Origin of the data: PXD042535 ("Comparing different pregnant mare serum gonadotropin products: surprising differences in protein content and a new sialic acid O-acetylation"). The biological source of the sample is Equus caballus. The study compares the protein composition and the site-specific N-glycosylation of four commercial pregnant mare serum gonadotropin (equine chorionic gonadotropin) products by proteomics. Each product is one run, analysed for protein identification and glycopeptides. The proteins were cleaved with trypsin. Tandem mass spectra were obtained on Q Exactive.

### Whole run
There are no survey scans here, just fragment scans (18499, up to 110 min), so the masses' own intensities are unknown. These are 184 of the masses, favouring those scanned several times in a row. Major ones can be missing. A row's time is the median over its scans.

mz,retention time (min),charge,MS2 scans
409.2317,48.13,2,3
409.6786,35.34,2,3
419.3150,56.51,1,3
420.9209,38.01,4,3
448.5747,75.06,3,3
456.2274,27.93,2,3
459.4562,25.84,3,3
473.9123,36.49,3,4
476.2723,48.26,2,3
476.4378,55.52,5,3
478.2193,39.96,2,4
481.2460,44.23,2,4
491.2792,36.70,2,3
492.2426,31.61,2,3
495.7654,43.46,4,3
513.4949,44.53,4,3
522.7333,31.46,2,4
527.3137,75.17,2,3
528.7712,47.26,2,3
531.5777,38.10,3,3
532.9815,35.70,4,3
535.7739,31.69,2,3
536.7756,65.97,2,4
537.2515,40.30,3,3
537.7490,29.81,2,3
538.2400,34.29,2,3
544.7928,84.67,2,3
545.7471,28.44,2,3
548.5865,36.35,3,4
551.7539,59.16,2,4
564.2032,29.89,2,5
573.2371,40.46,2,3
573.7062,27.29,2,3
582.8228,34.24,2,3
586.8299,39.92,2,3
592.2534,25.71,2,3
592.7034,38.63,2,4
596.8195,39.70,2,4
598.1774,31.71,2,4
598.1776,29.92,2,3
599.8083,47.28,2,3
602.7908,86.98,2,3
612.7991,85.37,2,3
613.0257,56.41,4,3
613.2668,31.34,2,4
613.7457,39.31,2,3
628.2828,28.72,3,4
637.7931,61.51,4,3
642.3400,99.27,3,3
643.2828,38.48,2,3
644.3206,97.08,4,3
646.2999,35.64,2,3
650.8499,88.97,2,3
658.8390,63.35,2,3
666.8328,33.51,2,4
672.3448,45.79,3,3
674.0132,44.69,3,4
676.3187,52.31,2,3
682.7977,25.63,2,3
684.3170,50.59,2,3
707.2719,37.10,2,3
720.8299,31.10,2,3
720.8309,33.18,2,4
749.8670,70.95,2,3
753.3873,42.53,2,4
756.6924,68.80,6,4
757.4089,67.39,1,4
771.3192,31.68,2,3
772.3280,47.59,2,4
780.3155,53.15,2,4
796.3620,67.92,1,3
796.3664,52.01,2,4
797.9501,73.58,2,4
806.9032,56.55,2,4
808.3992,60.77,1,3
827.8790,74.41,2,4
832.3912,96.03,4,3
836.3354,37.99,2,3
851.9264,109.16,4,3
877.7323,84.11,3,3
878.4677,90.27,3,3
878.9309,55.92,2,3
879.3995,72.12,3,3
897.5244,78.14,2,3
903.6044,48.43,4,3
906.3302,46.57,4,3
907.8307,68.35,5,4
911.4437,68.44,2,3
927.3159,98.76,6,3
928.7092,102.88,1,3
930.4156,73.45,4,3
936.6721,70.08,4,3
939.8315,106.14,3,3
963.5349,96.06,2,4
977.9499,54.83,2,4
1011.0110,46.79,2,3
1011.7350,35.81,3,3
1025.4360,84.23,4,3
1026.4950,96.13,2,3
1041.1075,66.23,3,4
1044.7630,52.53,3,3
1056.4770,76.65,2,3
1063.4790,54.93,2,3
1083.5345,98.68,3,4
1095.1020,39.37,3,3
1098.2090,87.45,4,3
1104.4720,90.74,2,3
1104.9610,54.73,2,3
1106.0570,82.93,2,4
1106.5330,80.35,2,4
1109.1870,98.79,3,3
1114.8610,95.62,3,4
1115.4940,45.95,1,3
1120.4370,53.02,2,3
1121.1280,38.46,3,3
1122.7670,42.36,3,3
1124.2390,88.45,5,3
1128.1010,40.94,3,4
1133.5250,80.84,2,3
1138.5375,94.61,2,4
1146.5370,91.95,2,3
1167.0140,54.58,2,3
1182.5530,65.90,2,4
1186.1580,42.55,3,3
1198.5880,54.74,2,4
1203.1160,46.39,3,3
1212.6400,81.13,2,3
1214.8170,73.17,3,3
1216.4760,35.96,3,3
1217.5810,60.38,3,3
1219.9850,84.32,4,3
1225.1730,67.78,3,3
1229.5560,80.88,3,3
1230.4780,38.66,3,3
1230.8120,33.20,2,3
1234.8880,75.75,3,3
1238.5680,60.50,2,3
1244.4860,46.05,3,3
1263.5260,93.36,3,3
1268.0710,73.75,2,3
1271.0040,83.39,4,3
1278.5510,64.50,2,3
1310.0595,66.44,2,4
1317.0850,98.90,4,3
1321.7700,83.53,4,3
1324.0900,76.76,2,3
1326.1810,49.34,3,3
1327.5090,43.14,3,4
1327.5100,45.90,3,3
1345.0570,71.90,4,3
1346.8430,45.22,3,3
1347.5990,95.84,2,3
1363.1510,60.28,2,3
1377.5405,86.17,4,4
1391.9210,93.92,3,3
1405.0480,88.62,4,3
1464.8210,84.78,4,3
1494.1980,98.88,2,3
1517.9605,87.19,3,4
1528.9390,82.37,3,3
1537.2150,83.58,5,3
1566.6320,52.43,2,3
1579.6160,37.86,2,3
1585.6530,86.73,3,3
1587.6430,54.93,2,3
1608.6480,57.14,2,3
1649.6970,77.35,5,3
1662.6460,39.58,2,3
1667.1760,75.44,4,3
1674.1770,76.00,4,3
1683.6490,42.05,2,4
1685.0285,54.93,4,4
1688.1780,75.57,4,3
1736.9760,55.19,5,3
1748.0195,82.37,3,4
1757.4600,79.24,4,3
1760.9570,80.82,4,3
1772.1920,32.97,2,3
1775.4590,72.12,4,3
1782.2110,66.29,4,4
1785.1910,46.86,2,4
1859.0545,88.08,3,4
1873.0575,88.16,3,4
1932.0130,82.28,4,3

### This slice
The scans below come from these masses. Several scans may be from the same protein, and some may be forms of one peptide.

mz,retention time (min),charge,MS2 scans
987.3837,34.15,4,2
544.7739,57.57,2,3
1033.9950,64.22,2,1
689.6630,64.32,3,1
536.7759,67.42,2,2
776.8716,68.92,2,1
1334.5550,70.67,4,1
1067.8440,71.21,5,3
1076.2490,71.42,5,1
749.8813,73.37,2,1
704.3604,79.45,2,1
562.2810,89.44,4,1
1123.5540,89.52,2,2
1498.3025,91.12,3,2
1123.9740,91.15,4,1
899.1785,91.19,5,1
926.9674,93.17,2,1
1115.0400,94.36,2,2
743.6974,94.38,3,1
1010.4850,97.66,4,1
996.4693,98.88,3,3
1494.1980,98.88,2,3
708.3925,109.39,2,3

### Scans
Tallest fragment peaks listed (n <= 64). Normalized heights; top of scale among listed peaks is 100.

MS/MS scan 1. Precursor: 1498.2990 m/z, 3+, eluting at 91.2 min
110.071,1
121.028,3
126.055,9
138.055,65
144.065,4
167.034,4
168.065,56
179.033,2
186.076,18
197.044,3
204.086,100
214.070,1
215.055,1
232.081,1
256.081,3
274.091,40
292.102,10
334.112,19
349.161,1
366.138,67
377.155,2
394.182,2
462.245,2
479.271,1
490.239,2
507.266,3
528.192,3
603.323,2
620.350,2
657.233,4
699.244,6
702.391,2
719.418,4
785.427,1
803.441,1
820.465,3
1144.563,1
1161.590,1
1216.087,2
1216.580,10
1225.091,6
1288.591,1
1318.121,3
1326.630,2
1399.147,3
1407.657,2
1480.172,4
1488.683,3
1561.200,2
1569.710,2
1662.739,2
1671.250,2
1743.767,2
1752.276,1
Peptide call: QGAHIIVTPEDGVYGWN[+2245.7990]FSR isolated at M+1 (0.90)
Protein: Pantetheinase (VNN1, F6Z129)
Matched peaks: imm(H) = 110.07, HexNAc fragment oxonium = 138.06, HexNAc fragment oxonium = 144.07, HexNAc-2H2O oxonium = 168.07, HexNAc-H2O oxonium = 186.08, HexNAc oxonium = 204.09, NeuAc-H2O oxonium = 274.09, NeuAc oxonium = 292.10, HexHexNAc oxonium = 366.14, b4-NH3 = 377.16, b4 = 394.18, a5 = 479.27, b5-NH3 = 490.24, b5 = 507.27, Hex2HexNAc oxonium = 528.19, b6-NH3 = 603.32, b6 = 620.35, HexHexNAcNeuAc oxonium = 657.23, b7-NH3 = 702.39, b7 = 719.42, b8-NH3 = 803.44, b8 = 820.47, b11-NH3 = 1144.56, b11 = 1161.59, Y1 2+ = 1225.09, Y2 2+ = 1326.63, Y3 2+ = 1407.66, Y4 2+ = 1488.68, Y5 2+ = 1569.71

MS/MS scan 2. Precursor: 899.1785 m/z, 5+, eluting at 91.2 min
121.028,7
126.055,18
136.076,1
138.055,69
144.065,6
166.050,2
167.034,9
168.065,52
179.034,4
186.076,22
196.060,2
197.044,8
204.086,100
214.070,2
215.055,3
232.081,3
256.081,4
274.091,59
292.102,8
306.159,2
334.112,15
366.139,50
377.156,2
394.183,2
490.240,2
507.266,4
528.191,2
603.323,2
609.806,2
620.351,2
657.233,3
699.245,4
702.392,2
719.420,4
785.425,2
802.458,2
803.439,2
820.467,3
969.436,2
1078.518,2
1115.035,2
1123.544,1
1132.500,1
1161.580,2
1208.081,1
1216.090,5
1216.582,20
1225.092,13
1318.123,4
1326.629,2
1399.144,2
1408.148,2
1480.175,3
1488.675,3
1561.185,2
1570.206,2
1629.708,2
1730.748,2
Peptide call: QGAHIIVTPEDGVYGWNFSR, glycosylated (about 2246 Da of glycan, composition uncertain) (0.90)
Protein: Pantetheinase (VNN1, F6Z129)
Matched peaks: imm(Y) = 136.08, HexNAc fragment oxonium = 138.06, HexNAc fragment oxonium = 144.07, HexNAc-2H2O oxonium = 168.07, HexNAc-H2O oxonium = 186.08, HexNAc oxonium = 204.09, NeuAc-H2O oxonium = 274.09, NeuAc oxonium = 292.10, HexHexNAc oxonium = 366.14, b4-NH3 = 377.16, b4 = 394.18, b5-NH3 = 490.24, b5 = 507.27, Hex2HexNAc oxonium = 528.19, b6-NH3 = 603.32, b12 2+ = 609.81, b6 = 620.35, HexHexNAcNeuAc oxonium = 657.23, b7-NH3 = 702.39, b7 = 719.42, b8-H2O = 802.46, b8-NH3 = 803.44, b8 = 820.47, Y0 2+ = 1123.54, b11 = 1161.58, Y1 2+ = 1225.09, Y2 2+ = 1326.63, Y4 2+ = 1488.68

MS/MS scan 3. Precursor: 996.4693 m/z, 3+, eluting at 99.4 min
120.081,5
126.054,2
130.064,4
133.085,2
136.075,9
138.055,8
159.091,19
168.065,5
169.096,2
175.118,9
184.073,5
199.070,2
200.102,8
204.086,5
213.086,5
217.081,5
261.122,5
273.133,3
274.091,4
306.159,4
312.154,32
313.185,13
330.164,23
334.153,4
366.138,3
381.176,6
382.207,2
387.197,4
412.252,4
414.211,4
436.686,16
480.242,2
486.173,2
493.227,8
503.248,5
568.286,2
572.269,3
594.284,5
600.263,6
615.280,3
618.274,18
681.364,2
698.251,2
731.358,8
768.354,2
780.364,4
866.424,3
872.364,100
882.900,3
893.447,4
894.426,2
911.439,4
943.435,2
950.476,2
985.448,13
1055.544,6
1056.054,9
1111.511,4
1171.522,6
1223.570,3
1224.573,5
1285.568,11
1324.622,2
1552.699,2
Peptide call: DTLYPYLEDIPDPAVNWIPC[+57.0215]NNPDR (0.99)
Protein: Pantetheinase (VNN1, F6Z129)
Matched peaks: imm(Y) = 136.08, imm(W) = 159.09, internal-PA = 169.10, y1 = 175.12, b2-H2O = 199.07, internal-PD = 213.09, b2 = 217.08, internal-YP = 261.12, b3-H2O = 312.15, b3 = 330.16, internal-PDPA = 381.18, internal-PAVN = 382.21, y3 = 387.20, internal-NWI = 414.21, y7 2+ = 436.69, internal-PDPAV = 480.24, internal-PC[+57.0215]NN = 486.17, b4 = 493.23, internal-PYLE = 503.25, internal-PAVNW = 568.29, b5-H2O = 572.27, internal-PDPAVN = 594.28, y5 = 615.28, internal-PYLED = 618.27, internal-PAVNWI = 681.36, internal-PC[+57.0215]NNPD = 698.25, internal-PYLEDI = 731.36, y13-NH3 2+ = 768.35, b7 = 866.42, y7 = 872.36, y15 2+ = 882.90, y8 = 985.45, y9 = 1171.52, b10 = 1223.57, b10 iso1 = 1224.57, y10 = 1285.57

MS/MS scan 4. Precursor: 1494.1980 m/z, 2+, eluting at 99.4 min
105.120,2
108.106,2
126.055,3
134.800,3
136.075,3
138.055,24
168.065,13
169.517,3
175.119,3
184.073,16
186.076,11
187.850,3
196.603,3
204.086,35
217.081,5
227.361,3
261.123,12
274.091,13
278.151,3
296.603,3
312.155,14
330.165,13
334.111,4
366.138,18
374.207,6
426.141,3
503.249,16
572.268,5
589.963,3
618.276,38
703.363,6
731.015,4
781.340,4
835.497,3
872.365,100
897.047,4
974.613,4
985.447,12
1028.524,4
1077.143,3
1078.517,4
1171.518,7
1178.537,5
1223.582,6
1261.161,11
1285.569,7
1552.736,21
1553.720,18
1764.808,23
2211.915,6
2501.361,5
Same neutral mass as scan 3, in a different charge state and at about the same time. Shared peaks include scan 3's b2, b3, b10, y1, y7, y8, y9 and y10.
Peptide call: DTLYPYLEDIPDPAVNWIPC[+57.0215]NNPDR (0.90)
Protein: Pantetheinase (VNN1, F6Z129)
Matched peaks: imm(Y) = 136.08, y1 = 175.12, b2 = 217.08, internal-YP = 261.12, b3-H2O = 312.16, b3 = 330.17, internal-LYP = 374.21, internal-PYLE = 503.25, b5-H2O = 572.27, internal-PYLED = 618.28, y7 = 872.37, y8 = 985.45, y9 = 1171.52, b10 = 1223.58, y10 = 1285.57, y13 = 1552.74, y15 = 1764.81

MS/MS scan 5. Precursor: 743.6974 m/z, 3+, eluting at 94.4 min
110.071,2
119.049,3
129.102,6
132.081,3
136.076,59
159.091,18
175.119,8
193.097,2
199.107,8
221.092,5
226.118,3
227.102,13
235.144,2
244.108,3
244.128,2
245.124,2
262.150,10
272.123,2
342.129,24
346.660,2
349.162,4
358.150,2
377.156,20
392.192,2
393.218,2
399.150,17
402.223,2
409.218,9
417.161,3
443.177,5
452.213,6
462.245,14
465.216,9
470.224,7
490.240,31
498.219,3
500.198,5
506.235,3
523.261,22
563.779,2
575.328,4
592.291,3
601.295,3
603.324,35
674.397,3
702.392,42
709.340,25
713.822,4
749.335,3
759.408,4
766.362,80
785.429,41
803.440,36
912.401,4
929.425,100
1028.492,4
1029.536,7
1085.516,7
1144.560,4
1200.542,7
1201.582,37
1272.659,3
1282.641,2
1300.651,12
Peptide call: [-17.0265]-QGAHIIVTPEDGVYGWNFSR (0.99)
Protein: Pantetheinase (VNN1, F6Z129)
Matched peaks: imm(H) = 110.07, imm(Y) = 136.08, imm(W) = 159.09, y1 = 175.12, internal-YG-CO = 193.10, internal-TP = 199.11, internal-YG = 221.09, internal-PE = 227.10, internal-GW = 244.11, y2-NH3 = 245.12, y2 = 262.15, internal-DGV = 272.12, internal-PED = 342.13, y5-NH3 2+ = 346.66, a4 = 349.16, internal-GWN = 358.15, b4 = 377.16, y3-NH3 = 392.19, b8-H2O 2+ = 393.22, internal-PEDG = 399.15, b8 2+ = 402.22, y3 = 409.22, internal-TPED = 443.18, a5 = 462.25, y7 2+ = 465.22, b5 = 490.24, internal-PEDGV = 498.22, y4-NH3 = 506.24, y4 = 523.26, b11-H2O 2+ = 563.78, a6 = 575.33, b12-H2O 2+ = 592.29, b12 2+ = 601.30, b6 = 603.32, a7 = 674.40, b7 = 702.39, y5 = 709.34, y12 2+ = 713.82, y6-NH3 = 749.34, y6 = 766.36, b8-H2O = 785.43, b8 = 803.44, y7-NH3 = 912.40, y7 = 929.43, y8 = 1028.49, b10 = 1029.54, y9 = 1085.52, b11 = 1144.56, y10 = 1200.54, b12 = 1201.58, a13 = 1272.66, b13-H2O = 1282.64, b13 = 1300.65

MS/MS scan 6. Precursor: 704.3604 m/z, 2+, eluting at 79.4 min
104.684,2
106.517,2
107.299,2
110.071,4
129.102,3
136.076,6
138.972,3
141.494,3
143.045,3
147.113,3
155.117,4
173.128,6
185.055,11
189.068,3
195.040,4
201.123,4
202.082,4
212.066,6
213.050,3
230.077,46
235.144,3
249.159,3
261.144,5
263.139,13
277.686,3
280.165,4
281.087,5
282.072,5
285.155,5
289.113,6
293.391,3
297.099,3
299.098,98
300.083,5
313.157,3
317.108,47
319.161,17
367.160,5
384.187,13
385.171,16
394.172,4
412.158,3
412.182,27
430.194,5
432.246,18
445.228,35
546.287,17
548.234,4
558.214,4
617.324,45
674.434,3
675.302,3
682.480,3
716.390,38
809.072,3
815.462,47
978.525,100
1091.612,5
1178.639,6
Peptide call: DNSIYVVANIGDK (0.99)
Protein: Pantetheinase (VNN1, F6Z129)
Matched peaks: y1-H2O = 129.10, imm(Y) = 136.08, y1 = 147.11, internal-SI-CO = 173.13, internal-SI = 201.12, a2 = 202.08, b2-H2O = 212.07, b2-NH3 = 213.05, b2 = 230.08, internal-YV-CO = 235.14, internal-YV = 263.14, internal-VAN = 285.16, a3 = 289.11, b3-H2O = 299.10, b3-NH3 = 300.08, b3 = 317.11, y3 = 319.16, b4-H2O = 412.18, b4 = 430.19, y4 = 432.25, y5 = 546.29, y6 = 617.32, b6-NH3 = 675.30, y7 = 716.39, y8 = 815.46, y9 = 978.53, y10 = 1091.61, y11 = 1178.64

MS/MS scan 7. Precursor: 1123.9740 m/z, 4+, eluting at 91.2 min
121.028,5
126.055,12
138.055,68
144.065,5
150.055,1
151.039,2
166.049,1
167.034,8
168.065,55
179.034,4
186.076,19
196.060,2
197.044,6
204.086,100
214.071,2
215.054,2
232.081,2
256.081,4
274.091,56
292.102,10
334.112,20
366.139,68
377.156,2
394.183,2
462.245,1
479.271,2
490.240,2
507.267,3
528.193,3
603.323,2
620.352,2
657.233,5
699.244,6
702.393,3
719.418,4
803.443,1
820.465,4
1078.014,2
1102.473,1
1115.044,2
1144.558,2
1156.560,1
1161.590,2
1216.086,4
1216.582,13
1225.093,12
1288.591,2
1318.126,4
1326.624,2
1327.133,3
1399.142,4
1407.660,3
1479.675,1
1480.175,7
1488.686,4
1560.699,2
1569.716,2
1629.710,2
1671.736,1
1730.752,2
Peptide call: QGAHIIVTPEDGVYGWN[+2245.7990]FSR isolated at M+1 (0.90)
Protein: Pantetheinase (VNN1, F6Z129)
Matched peaks: HexNAc fragment oxonium = 138.06, HexNAc fragment oxonium = 144.07, HexNAc-2H2O oxonium = 168.07, HexNAc-H2O oxonium = 186.08, HexNAc oxonium = 204.09, NeuAc-H2O oxonium = 274.09, NeuAc oxonium = 292.10, HexHexNAc oxonium = 366.14, b4-NH3 = 377.16, b4 = 394.18, a5 = 479.27, b5-NH3 = 490.24, b5 = 507.27, Hex2HexNAc oxonium = 528.19, b6-NH3 = 603.32, b6 = 620.35, HexHexNAcNeuAc oxonium = 657.23, b7-NH3 = 702.39, b7 = 719.42, b8-NH3 = 803.44, b8 = 820.47, b11-NH3 = 1144.56, b11 = 1161.59, Y1 2+ = 1225.09, Y2 2+ = 1326.62, Y2 2+ iso1 = 1327.13, Y3 2+ = 1407.66, Y4 2+ = 1488.69, Y5 2+ = 1569.72

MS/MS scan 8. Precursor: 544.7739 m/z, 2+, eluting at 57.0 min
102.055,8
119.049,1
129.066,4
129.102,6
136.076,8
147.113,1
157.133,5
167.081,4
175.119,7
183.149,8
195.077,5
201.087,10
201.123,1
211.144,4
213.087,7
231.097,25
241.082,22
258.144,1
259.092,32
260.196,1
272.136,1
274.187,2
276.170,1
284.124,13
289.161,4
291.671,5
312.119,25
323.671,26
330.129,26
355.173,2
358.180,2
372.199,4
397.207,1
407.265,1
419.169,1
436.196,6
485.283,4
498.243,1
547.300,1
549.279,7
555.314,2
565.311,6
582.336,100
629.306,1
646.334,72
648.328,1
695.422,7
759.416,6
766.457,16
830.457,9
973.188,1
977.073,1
Peptide call: EEALPLM[+15.9949]NR (0.99)
Protein: Pantetheinase (VNN1, F6Z129)
Matched peaks: a1 = 102.06, y1 = 175.12, internal-LP-CO = 183.15, internal-EA = 201.09, internal-LP = 211.14, a2 = 231.10, b2-H2O = 241.08, b2 = 259.09, y2-NH3 = 272.14, y2 = 289.16, y5-CH4SO 2+ = 291.67, b3-H2O = 312.12, y5 2+ = 323.67, b3 = 330.13, internal-PLM[+15.9949] = 358.18, y3-CH4SO = 372.20, y3-NH3 = 419.17, y3 = 436.20, y4-CH4SO = 485.28, y4 = 549.28, y5-CH4SO = 582.34, y5-NH3 = 629.31, y5 = 646.33, y6-CH4SO = 695.42, y6 = 759.42, y7-CH4SO = 766.46, y7 = 830.46

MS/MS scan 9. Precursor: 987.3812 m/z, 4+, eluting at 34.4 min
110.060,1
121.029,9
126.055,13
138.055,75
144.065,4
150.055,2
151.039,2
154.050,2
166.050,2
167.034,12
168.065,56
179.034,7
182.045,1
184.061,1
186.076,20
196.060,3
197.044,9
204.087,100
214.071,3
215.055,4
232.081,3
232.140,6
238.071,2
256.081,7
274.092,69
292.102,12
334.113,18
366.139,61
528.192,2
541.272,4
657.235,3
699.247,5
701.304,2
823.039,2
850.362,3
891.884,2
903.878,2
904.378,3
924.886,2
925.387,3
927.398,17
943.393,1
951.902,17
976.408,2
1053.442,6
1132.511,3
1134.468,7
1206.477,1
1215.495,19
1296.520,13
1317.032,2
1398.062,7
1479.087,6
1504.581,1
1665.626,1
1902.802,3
Peptide call: KPC[+57.0215]N[+2245.7990]ASDPEC[+57.0215]PPDGR isolated at M+1 (0.90)
Protein: Pantetheinase (VNN1, F6Z129)
Matched peaks: HexNAc fragment oxonium = 138.06, HexNAc fragment oxonium = 144.07, HexNAc-2H2O oxonium = 168.07, HexNAc-H2O oxonium = 186.08, HexNAc oxonium = 204.09, y2 = 232.14, NeuAc-H2O oxonium = 274.09, NeuAc oxonium = 292.10, HexHexNAc oxonium = 366.14, Hex2HexNAc oxonium = 528.19, y5 = 541.27, HexHexNAcNeuAc oxonium = 657.24, y6 = 701.30, Y0 2+ = 850.36, y8 = 927.40, Y1 2+ = 951.90, Y2 2+ = 1053.44, Y3 2+ = 1134.47, Y4 2+ = 1215.50, y12-H2O = 1296.52, Y1 = 1902.80

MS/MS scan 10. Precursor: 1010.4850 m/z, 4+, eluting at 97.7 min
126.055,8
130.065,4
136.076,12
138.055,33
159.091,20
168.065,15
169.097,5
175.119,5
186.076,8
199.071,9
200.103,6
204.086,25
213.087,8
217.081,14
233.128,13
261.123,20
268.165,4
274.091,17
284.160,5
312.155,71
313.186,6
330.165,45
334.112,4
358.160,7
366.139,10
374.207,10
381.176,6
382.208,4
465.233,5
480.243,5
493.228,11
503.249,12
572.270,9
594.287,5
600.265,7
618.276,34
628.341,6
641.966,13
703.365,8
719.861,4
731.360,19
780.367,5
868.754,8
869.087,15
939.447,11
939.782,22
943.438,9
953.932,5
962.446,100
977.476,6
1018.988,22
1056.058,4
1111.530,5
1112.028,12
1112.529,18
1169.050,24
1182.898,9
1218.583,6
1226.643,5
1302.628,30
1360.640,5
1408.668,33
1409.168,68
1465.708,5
Relative to scan 3, this peptide measures about 1051.52 Da heavier. Recurring here: scan 3's b2, b3, b4 and y1. Shifted by that mass, divided by the ion's charge: that scan's y7 2+ to 962.45 (y16 2+ here), y15 2+ to 1408.67 (y24 2+ here).
Peptide call: DTLYPYLEDIPDPAVNWIPC[+57.0215]NNPDRFGHTPVQER (0.90)
Protein: Pantetheinase (VNN1, F6Z129)
Matched peaks: imm(Y) = 136.08, imm(W) = 159.09, internal-PA = 169.10, y1 = 175.12, b2-H2O = 199.07, internal-PD = 213.09, b2 = 217.08, internal-YP-CO = 233.13, internal-YP = 261.12, internal-PAV = 268.17, b3-H2O = 312.16, b3 = 330.17, internal-LED = 358.16, internal-LYP = 374.21, internal-PDPA = 381.18, internal-PAVN = 382.21, a4 = 465.23, y12 3+ = 480.24, b4 = 493.23, internal-PYLE = 503.25, b5-H2O = 572.27, internal-PDPAVN = 594.29, internal-PYLED = 618.28, y5 = 628.34, y16 3+ = 641.97, y12 2+ = 719.86, internal-PYLEDI = 731.36, y22 3+ = 868.75, y22 3+ iso1 = 869.09, y24 3+ = 939.45, y24 3+ iso1 = 939.78, y16-NH3 2+ = 953.93, y16 2+ = 962.45, y17 2+ = 1018.99, y18 2+ = 1112.03, y18 2+ iso1 = 1112.53, y19 2+ = 1169.05, y30 3+ = 1182.90, y20 2+ = 1218.58, y10 = 1226.64, y22 2+ = 1302.63, y24 2+ = 1408.67, y24 2+ iso1 = 1409.17

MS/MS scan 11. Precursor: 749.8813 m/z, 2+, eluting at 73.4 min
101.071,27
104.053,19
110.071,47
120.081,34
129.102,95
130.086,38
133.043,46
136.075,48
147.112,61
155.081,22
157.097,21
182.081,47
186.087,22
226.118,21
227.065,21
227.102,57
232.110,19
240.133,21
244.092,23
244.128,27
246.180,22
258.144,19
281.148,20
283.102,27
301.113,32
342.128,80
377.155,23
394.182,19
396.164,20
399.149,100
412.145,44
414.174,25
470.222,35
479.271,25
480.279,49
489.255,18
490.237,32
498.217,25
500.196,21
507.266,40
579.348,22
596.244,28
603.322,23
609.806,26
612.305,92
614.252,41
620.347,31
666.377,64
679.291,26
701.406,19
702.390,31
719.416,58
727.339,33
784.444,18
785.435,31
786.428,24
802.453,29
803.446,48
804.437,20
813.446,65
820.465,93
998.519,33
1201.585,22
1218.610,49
Peptide call: QGAHIIVTPEDGVY (0.99)
Protein: Pantetheinase (VNN1, F6Z129)
Matched peaks: a1 = 101.07, imm(H) = 110.07, imm(Y) = 136.08, y1 = 182.08, b2 = 186.09, y2 = 281.15, internal-PED = 342.13, b4-NH3 = 377.16, b4 = 394.18, internal-PEDG = 399.15, a5 = 479.27, b5-H2O = 489.26, b5-NH3 = 490.24, internal-PEDGV = 498.22, b5 = 507.27, b6-NH3 = 603.32, b12 2+ = 609.81, b6 = 620.35, y6 = 679.29, b7-H2O = 701.41, b7-NH3 = 702.39, b7 = 719.42, b8-H2O = 802.45, b8-NH3 = 803.45, b8 = 820.47, b12-NH3 = 1201.59, b12 = 1218.61

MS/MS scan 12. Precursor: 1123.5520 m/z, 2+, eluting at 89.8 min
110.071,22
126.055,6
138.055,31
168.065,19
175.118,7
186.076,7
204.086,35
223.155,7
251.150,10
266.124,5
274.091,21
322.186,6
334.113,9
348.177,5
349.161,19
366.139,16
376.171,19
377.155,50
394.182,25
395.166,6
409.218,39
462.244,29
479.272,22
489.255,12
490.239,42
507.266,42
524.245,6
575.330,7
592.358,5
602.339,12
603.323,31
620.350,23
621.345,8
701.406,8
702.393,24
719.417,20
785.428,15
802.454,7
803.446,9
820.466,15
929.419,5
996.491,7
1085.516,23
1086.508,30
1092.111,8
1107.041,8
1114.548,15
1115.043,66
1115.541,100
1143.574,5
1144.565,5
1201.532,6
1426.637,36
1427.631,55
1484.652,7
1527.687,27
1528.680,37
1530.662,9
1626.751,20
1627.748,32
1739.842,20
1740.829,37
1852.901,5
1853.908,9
Compared with scan 5, the neutral mass is about 17.02 Da heavier. Shared peaks include that scan's y1, y3, y7 and y9. Moved by the same mass: that scan's b4 to 394.18, b5 to 507.27, b6 to 620.35, b7 to 719.42, b8 to 820.47.
Peptide call: QGAHIIVTPEDGVYGWNFSR (0.90)
Protein: Pantetheinase (VNN1, F6Z129)
Matched peaks: imm(H) = 110.07, y1 = 175.12, internal-HI-CO = 223.16, internal-HI = 251.15, internal-GAH = 266.12, internal-AHI = 322.19, b4-H2O = 376.17, b4-NH3 = 377.16, b4 = 394.18, y3 = 409.22, a5 = 479.27, b5-H2O = 489.26, b5-NH3 = 490.24, b5 = 507.27, a6 = 592.36, b6-H2O = 602.34, b6-NH3 = 603.32, b6 = 620.35, b7-H2O = 701.41, b7-NH3 = 702.39, b7 = 719.42, b8-H2O = 802.45, b8-NH3 = 803.45, b8 = 820.47, y7 = 929.42, y9 = 1085.52, p-H2O 2+ = 1114.55, p-NH3 2+ = 1115.04, p-NH3 2+ iso1 = 1115.54, b11-H2O = 1143.57, b11-NH3 = 1144.57, y12 = 1426.64, y12 iso1 = 1427.63, y13 = 1527.69, y13 iso1 = 1528.68, y14 = 1626.75, y14 iso1 = 1627.75, y15 = 1739.84

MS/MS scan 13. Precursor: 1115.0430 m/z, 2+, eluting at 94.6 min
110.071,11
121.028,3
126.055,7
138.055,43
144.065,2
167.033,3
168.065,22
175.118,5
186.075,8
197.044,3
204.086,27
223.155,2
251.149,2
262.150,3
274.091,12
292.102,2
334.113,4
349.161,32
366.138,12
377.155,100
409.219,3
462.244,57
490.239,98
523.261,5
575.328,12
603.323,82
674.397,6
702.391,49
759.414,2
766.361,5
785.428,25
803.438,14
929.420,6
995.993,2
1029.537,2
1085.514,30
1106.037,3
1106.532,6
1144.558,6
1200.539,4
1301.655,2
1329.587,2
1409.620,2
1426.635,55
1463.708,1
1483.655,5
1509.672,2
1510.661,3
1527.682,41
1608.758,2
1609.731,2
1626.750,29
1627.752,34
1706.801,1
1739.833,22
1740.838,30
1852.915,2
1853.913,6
Same neutral mass as scan 5, in a different charge state and at about the same time. Recurring here: that scan's y1, y2, y3, y4, y6, y7, y9 and y10.
Peptide call: [-17.0265]-QGAHIIVTPEDGVYGWNFSR (0.99)
Protein: Pantetheinase (VNN1, F6Z129)
Matched peaks: imm(H) = 110.07, y1 = 175.12, internal-HI-CO = 223.16, internal-HI = 251.15, y2 = 262.15, a4 = 349.16, b4 = 377.16, y3 = 409.22, a5 = 462.24, b5 = 490.24, y4 = 523.26, a6 = 575.33, b6 = 603.32, a7 = 674.40, b7 = 702.39, y6 = 766.36, b8-H2O = 785.43, b8 = 803.44, y7 = 929.42, b10 = 1029.54, y9 = 1085.51, p-H2O 2+ = 1106.04, p-NH3 2+ = 1106.53, b11 = 1144.56, y10 = 1200.54, y11 = 1329.59, y12-NH3 = 1409.62, y12 = 1426.64, b14 = 1463.71, y13-H2O = 1509.67, y13-NH3 = 1510.66, y13 = 1527.68, y14-NH3 = 1609.73, y14 = 1626.75, y14 iso1 = 1627.75, b16 = 1706.80, y15 = 1739.83, y15 iso1 = 1740.84, y16 = 1852.92

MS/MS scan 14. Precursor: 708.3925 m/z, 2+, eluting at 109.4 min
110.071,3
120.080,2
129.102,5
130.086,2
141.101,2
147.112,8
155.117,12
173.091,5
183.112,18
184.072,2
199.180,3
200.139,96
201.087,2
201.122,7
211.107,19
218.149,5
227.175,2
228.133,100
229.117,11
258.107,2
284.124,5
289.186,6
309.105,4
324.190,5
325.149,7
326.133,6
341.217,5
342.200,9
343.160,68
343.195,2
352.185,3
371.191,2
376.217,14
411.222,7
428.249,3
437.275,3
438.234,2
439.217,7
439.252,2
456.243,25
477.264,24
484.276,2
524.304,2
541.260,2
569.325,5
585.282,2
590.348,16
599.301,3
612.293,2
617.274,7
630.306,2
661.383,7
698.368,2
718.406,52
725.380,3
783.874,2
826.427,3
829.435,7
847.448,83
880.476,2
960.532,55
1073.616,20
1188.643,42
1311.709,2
Peptide call: NLDLLEGAITSAAK (0.99)
Protein: Pantetheinase (VNN1, F6Z129)
Matched peaks: y1-H2O = 129.10, y1-NH3 = 130.09, y1 = 147.11, internal-LL-CO = 199.18, a2 = 200.14, y2-NH3 = 201.12, b2-NH3 = 211.11, y2 = 218.15, internal-LL = 227.18, b2 = 228.13, internal-LD = 229.12, internal-EGA = 258.11, y3 = 289.19, b3-H2O = 325.15, b3-NH3 = 326.13, internal-LDL = 342.20, b3 = 343.16, internal-GAIT = 343.20, internal-LEGA = 371.19, y4 = 376.22, a4 = 428.25, b4-H2O = 438.23, b4-NH3 = 439.22, b4 = 456.24, y5 = 477.26, b5 = 569.33, y6 = 590.35, y7 = 661.38, b6 = 698.37, y8 = 718.41, b8 = 826.43, y9-H2O = 829.44, y9 = 847.45, y10 = 960.53, y11 = 1073.62, y12 = 1188.64

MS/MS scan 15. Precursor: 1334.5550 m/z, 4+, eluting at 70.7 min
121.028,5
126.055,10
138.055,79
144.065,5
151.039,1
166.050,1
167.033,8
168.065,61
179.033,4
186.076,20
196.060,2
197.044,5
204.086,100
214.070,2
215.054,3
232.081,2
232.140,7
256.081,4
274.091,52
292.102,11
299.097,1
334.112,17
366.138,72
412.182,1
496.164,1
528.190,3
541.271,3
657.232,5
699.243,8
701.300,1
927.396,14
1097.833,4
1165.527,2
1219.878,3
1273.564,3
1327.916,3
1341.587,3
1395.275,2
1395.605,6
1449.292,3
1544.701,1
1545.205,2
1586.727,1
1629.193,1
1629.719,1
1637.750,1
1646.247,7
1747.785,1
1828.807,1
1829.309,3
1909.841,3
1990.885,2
Peptide call: unknown

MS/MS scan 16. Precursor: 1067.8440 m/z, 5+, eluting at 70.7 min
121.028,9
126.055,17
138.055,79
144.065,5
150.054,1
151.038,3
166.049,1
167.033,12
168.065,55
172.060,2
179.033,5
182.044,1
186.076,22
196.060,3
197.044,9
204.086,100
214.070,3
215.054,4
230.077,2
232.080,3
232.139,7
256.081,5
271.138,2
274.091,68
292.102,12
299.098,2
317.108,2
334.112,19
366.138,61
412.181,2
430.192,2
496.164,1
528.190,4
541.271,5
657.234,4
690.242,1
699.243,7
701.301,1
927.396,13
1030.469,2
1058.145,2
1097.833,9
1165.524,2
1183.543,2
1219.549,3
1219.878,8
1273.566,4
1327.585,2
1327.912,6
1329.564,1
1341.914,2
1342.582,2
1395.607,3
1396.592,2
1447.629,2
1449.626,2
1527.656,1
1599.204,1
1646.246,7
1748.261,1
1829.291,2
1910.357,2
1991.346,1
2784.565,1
Peptide call: DNSIYVVANIGDKKPC[+57.0215]N[+2245.7990]ASDPEC[+57.0215]PPDGR isolated at M+1 (0.90)
Protein: Pantetheinase (VNN1, F6Z129)
Matched peaks: HexNAc fragment oxonium = 138.06, HexNAc fragment oxonium = 144.07, HexNAc-2H2O oxonium = 168.07, HexNAc-H2O oxonium = 186.08, HexNAc oxonium = 204.09, b2 = 230.08, y2 = 232.14, y5 2+ = 271.14, NeuAc-H2O oxonium = 274.09, NeuAc oxonium = 292.10, b3-H2O = 299.10, b3 = 317.11, HexHexNAc oxonium = 366.14, b4-H2O = 412.18, b4 = 430.19, Hex2HexNAc oxonium = 528.19, y5 = 541.27, HexHexNAcNeuAc oxonium = 657.23, y6 = 701.30, y8 = 927.40, Y1 3+ = 1097.83, Y2 3+ = 1165.52, Y3 3+ = 1219.55, Y3 3+ iso1 = 1219.88, Y4 3+ = 1273.57, Y5 3+ = 1327.59, Y5 3+ iso1 = 1327.91, Y1 2+ = 1646.25

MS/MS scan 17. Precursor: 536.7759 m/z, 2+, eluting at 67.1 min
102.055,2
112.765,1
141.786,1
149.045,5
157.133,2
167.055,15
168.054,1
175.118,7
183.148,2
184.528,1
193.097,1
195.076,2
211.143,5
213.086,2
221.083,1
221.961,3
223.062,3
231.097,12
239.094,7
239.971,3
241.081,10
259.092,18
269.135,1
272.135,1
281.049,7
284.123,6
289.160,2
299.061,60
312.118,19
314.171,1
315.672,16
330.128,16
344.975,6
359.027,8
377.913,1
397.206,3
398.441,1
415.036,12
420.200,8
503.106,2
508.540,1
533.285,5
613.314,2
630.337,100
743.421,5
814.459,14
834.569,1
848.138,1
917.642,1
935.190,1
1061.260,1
Against scan 8, the neutral mass is about 16.00 Da lighter. The peaks in common include that scan's b2, b3, y1 and y2. Shifted by that mass, divided by the ion's charge: scan 8's y3 to 420.20, y4 to 533.29, y5 to 630.34, y5 2+ to 315.67, y6 to 743.42.
Peptide call: EEALPLMNR (0.99)
Protein: Pantetheinase (VNN1, F6Z129)
Matched peaks: a1 = 102.06, y1 = 175.12, internal-LP-CO = 183.15, internal-LP = 211.14, a2 = 231.10, b2-H2O = 241.08, b2 = 259.09, y2-NH3 = 272.14, y2 = 289.16, b3-H2O = 312.12, internal-EAL = 314.17, y5 2+ = 315.67, b3 = 330.13, y3 = 420.20, y4 = 533.29, y5-NH3 = 613.31, y5 = 630.34, y6 = 743.42, y7 = 814.46

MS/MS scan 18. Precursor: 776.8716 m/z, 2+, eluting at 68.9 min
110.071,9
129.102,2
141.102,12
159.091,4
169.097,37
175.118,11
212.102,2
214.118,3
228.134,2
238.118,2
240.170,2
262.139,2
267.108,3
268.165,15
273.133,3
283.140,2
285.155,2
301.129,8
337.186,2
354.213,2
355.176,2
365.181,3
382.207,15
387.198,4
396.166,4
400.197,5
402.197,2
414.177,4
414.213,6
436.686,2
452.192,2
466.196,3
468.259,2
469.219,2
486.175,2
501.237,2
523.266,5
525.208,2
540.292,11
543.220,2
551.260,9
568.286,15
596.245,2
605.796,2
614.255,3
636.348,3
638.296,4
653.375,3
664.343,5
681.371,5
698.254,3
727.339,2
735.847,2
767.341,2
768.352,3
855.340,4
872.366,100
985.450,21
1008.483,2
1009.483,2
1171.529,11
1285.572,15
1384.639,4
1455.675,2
Against scan 4, the neutral mass is about 1434.65 Da lighter. The peaks in common include scan 4's y1, y7, y8, y9 and y10.
Peptide call: PAVNWIPC[+57.0215]NNPDR (0.99)
Protein: Pantetheinase (VNN1, F6Z129)
Matched peaks: a2 = 141.10, imm(W) = 159.09, b2 = 169.10, y1 = 175.12, internal-NP = 212.10, internal-VN = 214.12, a3 = 240.17, b3 = 268.17, internal-NW-CO = 273.13, internal-AVN = 285.16, internal-NW = 301.13, a4 = 354.21, b4-NH3 = 365.18, b4 = 382.21, y3 = 387.20, internal-VNW = 400.20, internal-NWI = 414.21, y7 2+ = 436.69, internal-PC[+57.0215]NN = 486.18, y4 = 501.24, a5 = 540.29, b5-NH3 = 551.26, b5 = 568.29, a6 = 653.38, b6-NH3 = 664.34, b6 = 681.37, internal-PC[+57.0215]NNPD = 698.25, p-NH3 2+ = 768.35, y7-NH3 = 855.34, y7 = 872.37, y8 = 985.45, y9 = 1171.53, y10 = 1285.57, y11 = 1384.64, y12 = 1455.68

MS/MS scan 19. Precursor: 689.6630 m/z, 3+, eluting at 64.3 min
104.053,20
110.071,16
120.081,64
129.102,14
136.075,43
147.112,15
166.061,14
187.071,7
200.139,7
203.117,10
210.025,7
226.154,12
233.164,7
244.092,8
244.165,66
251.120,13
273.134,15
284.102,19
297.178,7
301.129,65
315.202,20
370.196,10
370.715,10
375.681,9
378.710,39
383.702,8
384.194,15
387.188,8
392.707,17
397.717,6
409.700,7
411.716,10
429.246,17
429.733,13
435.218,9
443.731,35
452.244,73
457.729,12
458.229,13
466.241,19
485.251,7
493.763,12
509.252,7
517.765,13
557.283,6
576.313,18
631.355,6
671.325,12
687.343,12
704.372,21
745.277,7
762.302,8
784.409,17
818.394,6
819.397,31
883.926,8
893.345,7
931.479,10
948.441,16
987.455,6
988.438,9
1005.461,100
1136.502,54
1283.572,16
Peptide call: YHKQNLFMGEDQFNAPK (0.99)
Protein: Pantetheinase (VNN1, F6Z129)
Matched peaks: imm(M) = 104.05, imm(H) = 110.07, imm(F) = 120.08, y1-H2O = 129.10, imm(Y) = 136.08, y1 = 147.11, internal-GE = 187.07, y2-H2O = 226.15, internal-DQ = 244.09, y2 = 244.17, a2 = 273.13, b2 = 301.13, y3 = 315.20, b6-H2O 2+ = 383.70, b6-NH3 2+ = 384.19, b6 2+ = 392.71, y4 = 429.25, b7-NH3 2+ = 457.73, b7-NH3 2+ iso1 = 458.23, b7 2+ = 466.24, b4 = 557.28, y5 = 576.31, b5 = 671.33, y6-NH3 = 687.34, y6 = 704.37, b6 = 784.41, y7 = 819.40, y15 2+ = 883.93, b7 = 931.48, y8 = 948.44, y9-H2O = 987.46, y9-NH3 = 988.44, y9 = 1005.46, y10 = 1136.50, y11 = 1283.57

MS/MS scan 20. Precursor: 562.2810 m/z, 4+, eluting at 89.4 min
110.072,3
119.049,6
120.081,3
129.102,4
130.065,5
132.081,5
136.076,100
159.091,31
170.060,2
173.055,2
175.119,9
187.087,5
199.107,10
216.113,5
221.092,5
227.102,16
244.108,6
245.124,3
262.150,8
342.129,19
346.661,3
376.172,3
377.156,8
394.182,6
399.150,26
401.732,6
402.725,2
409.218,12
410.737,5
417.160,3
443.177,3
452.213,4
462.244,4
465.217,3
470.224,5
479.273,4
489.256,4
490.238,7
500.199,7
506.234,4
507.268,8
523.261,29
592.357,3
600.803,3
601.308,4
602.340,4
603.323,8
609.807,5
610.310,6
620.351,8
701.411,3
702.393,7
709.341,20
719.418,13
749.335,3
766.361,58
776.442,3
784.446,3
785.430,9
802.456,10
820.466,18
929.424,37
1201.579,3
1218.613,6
The same neutral mass as scan 12, at another charge and at about the same time. Shared peaks include scan 12's b4, b5, b6, b7, b8, y1, y3 and y7.
Peptide call: QGAHIIVTPEDGVYGWNFSR (0.99)
Protein: Pantetheinase (VNN1, F6Z129)
Matched peaks: imm(H) = 110.07, imm(F) = 120.08, imm(Y) = 136.08, imm(W) = 159.09, internal-DG = 173.06, y1 = 175.12, internal-TP = 199.11, internal-GW-CO = 216.11, internal-YG = 221.09, internal-PE = 227.10, internal-GW = 244.11, y2-NH3 = 245.12, y2 = 262.15, internal-PED = 342.13, y5-NH3 2+ = 346.66, b4-H2O = 376.17, b4-NH3 = 377.16, b4 = 394.18, internal-PEDG = 399.15, b8-H2O 2+ = 401.73, y3 = 409.22, b8 2+ = 410.74, internal-TPED = 443.18, y7 2+ = 465.22, a5 = 479.27, b5-H2O = 489.26, b5-NH3 = 490.24, y4-NH3 = 506.23, b5 = 507.27, y4 = 523.26, a6 = 592.36, b12-H2O 2+ = 600.80, b12-H2O 2+ iso1 = 601.31, b6-H2O = 602.34, b6-NH3 = 603.32, b12 2+ = 609.81, b12 2+ iso1 = 610.31, b6 = 620.35, b7-H2O = 701.41, b7-NH3 = 702.39, y5 = 709.34, b7 = 719.42, y6-NH3 = 749.34, y6 = 766.36, b8-H2O = 802.46, b8 = 820.47, y7 = 929.42, b12-NH3 = 1201.58, b12 = 1218.61

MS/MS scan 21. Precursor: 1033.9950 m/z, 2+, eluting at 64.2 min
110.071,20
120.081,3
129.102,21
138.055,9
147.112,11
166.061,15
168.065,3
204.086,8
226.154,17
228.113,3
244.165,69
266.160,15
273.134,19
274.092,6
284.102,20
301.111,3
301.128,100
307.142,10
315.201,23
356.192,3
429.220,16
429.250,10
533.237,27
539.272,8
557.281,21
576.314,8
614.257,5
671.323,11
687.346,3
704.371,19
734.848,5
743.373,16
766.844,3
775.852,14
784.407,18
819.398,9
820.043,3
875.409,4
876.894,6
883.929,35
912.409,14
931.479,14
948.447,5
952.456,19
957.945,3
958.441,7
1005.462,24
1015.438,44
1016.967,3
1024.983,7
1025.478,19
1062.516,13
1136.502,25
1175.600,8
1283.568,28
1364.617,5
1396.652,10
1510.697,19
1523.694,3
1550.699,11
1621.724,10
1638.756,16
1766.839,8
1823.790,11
The same neutral mass as scan 19, at another charge and at about the same time. The peaks in common include scan 19's y5, y6, y7, y8, y9, y10, y11 and y15 2+.
Peptide call: YHKQNLFMGEDQFNAPK (0.99)
Protein: Pantetheinase (VNN1, F6Z129)
Matched peaks: imm(H) = 110.07, imm(F) = 120.08, y1-H2O = 129.10, y1 = 147.11, y2-H2O = 226.15, y2 = 244.17, internal-HK = 266.16, a2 = 273.13, b2 = 301.13, y3 = 315.20, internal-QNL = 356.19, b3 = 429.22, b4-H2O = 539.27, b4 = 557.28, y5 = 576.31, b5 = 671.32, y6-NH3 = 687.35, y6 = 704.37, b6 = 784.41, y7 = 819.40, y15-NH3 2+ = 875.41, b14 2+ = 876.89, y15 2+ = 883.93, b15 2+ = 912.41, b7 = 931.48, y8 = 948.45, y16 2+ = 952.46, y9 = 1005.46, p-H2O 2+ = 1024.98, p-NH3 2+ = 1025.48, b8 = 1062.52, y10 = 1136.50, y11 = 1283.57, y12 = 1396.65, y13 = 1510.70, y15 = 1766.84

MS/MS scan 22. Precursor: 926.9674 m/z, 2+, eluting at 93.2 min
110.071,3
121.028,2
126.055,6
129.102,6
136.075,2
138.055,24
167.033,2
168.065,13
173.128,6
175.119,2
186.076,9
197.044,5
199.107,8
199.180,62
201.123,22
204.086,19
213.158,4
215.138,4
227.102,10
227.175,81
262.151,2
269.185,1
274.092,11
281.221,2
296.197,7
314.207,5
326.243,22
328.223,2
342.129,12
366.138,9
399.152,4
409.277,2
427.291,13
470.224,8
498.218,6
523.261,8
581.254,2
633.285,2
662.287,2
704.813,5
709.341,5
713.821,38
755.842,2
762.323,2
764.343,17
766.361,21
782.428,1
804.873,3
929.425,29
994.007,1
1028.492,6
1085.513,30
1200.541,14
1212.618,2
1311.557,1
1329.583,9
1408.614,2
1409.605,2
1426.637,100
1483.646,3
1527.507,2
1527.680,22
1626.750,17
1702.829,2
Compared with scan 12, the neutral mass is about 393.17 Da lighter. Shared peaks include scan 12's y1, y7, y9, y12, y13 and y14. Shifted by that mass: that scan's b6 to 227.18 (b2 here), b7 to 326.24 (b3 here), b8 to 427.29 (b4 here).
Peptide call: IIVTPEDGVYGWNFSR (0.99)
Protein: Pantetheinase (VNN1, F6Z129)
Matched peaks: imm(Y) = 136.08, internal-VT-CO = 173.13, y1 = 175.12, internal-TP = 199.11, a2 = 199.18, internal-VT = 201.12, internal-IV = 213.16, internal-PE = 227.10, b2 = 227.18, y2 = 262.15, internal-IVT-H2O = 296.20, internal-IVT = 314.21, b3 = 326.24, internal-PED = 342.13, internal-PEDG = 399.15, b4-H2O = 409.28, b4 = 427.29, internal-PEDGV = 498.22, y4 = 523.26, y12-H2O 2+ = 704.81, y5 = 709.34, y12 2+ = 713.82, y13 2+ = 764.34, y6 = 766.36, y14-H2O 2+ = 804.87, y7 = 929.43, y8 = 1028.49, y9 = 1085.51, y10 = 1200.54, y11 = 1329.58, y12-H2O = 1408.61, y12-NH3 = 1409.61, y12 = 1426.64, y13 = 1527.68, y14 = 1626.75

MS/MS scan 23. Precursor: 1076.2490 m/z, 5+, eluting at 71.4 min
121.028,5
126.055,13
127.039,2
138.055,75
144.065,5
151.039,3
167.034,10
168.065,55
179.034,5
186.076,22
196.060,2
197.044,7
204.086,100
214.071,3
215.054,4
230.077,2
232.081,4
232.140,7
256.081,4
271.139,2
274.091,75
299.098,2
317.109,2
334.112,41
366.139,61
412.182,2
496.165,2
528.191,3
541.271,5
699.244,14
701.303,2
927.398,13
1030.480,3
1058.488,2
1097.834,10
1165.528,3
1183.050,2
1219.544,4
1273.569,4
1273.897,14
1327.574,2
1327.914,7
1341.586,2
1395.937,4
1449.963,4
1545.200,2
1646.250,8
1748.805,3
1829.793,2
Peptide call: DNSIYVVANIGDKKPC[+57.0215]NASDPEC[+57.0215]PPDGR, glycosylated (about 2288 Da of glycan, composition uncertain), taking the precursor as the M+1 isotope peak (0.90)
Protein: Pantetheinase (VNN1, F6Z129)
Matched peaks: HexNAc fragment oxonium = 138.06, HexNAc fragment oxonium = 144.07, HexNAc-2H2O oxonium = 168.07, HexNAc-H2O oxonium = 186.08, HexNAc oxonium = 204.09, b2 = 230.08, y2 = 232.14, y5 2+ = 271.14, NeuAc-H2O oxonium = 274.09, b3-H2O = 299.10, b3 = 317.11, HexHexNAc oxonium = 366.14, b4-H2O = 412.18, Hex2HexNAc oxonium = 528.19, y5 = 541.27, y6 = 701.30, y8 = 927.40, Y1 3+ = 1097.83, Y2 3+ = 1165.53, Y3 3+ = 1219.54, Y4 3+ = 1273.57, Y4 3+ iso1 = 1273.90, Y5 3+ = 1327.57, Y5 3+ iso1 = 1327.91, Y1 2+ = 1646.25

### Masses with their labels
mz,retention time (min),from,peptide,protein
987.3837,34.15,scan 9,KPC[+57.0215]N[+2245.7990]ASDPEC[+57.0215]PPDGR isolated at M+1,VNN1
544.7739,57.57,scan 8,EEALPLM[+15.9949]NR,VNN1
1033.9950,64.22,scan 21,YHKQNLFMGEDQFNAPK,VNN1
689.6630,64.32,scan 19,YHKQNLFMGEDQFNAPK,VNN1
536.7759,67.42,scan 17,EEALPLMNR,VNN1
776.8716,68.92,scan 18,PAVNWIPC[+57.0215]NNPDR,VNN1
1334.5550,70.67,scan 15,unknown,-
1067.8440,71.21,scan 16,DNSIYVVANIGDKKPC[+57.0215]N[+2245.7990]ASDPEC[+57.0215]PPDGR isolated at M+1,VNN1
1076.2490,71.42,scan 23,"DNSIYVVANIGDKKPC[+57.0215]NASDPEC[+57.0215]PPDGR with an N-glycan of about 2288 Da, composition not settled, taking the precursor as the M+1 isotope peak",VNN1
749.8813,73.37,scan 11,QGAHIIVTPEDGVY,VNN1
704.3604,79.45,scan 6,DNSIYVVANIGDK,VNN1
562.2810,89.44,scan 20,QGAHIIVTPEDGVYGWNFSR,VNN1
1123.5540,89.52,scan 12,QGAHIIVTPEDGVYGWNFSR,VNN1
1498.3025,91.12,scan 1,QGAHIIVTPEDGVYGWN[+2245.7990]FSR isolated at M+1,VNN1
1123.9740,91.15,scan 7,QGAHIIVTPEDGVYGWN[+2245.7990]FSR isolated at M+1,VNN1
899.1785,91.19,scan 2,QGAHIIVTPEDGVYGWNFSR plus an N-glycan near 2246 Da; its composition is open,VNN1
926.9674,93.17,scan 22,IIVTPEDGVYGWNFSR,VNN1
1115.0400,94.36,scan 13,[-17.0265]-QGAHIIVTPEDGVYGWNFSR,VNN1
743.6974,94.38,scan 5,[-17.0265]-QGAHIIVTPEDGVYGWNFSR,VNN1
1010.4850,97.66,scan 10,DTLYPYLEDIPDPAVNWIPC[+57.0215]NNPDRFGHTPVQER,VNN1
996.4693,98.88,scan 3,DTLYPYLEDIPDPAVNWIPC[+57.0215]NNPDR,VNN1
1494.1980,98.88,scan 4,DTLYPYLEDIPDPAVNWIPC[+57.0215]NNPDR,VNN1
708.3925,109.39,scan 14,NLDLLEGAITSAAK,VNN1

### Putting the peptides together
- Scans 1, 2, 3, 4, 5, 6, 7, 8, 9, 10, 11, 12, 13, 14, 16, 17, 18, 19, 20, 21, 22 and 23: 12 peptides of Pantetheinase (VNN1, F6Z129). These scans cover residues 48-124, 131-158 and 177-193 of its 516 residues.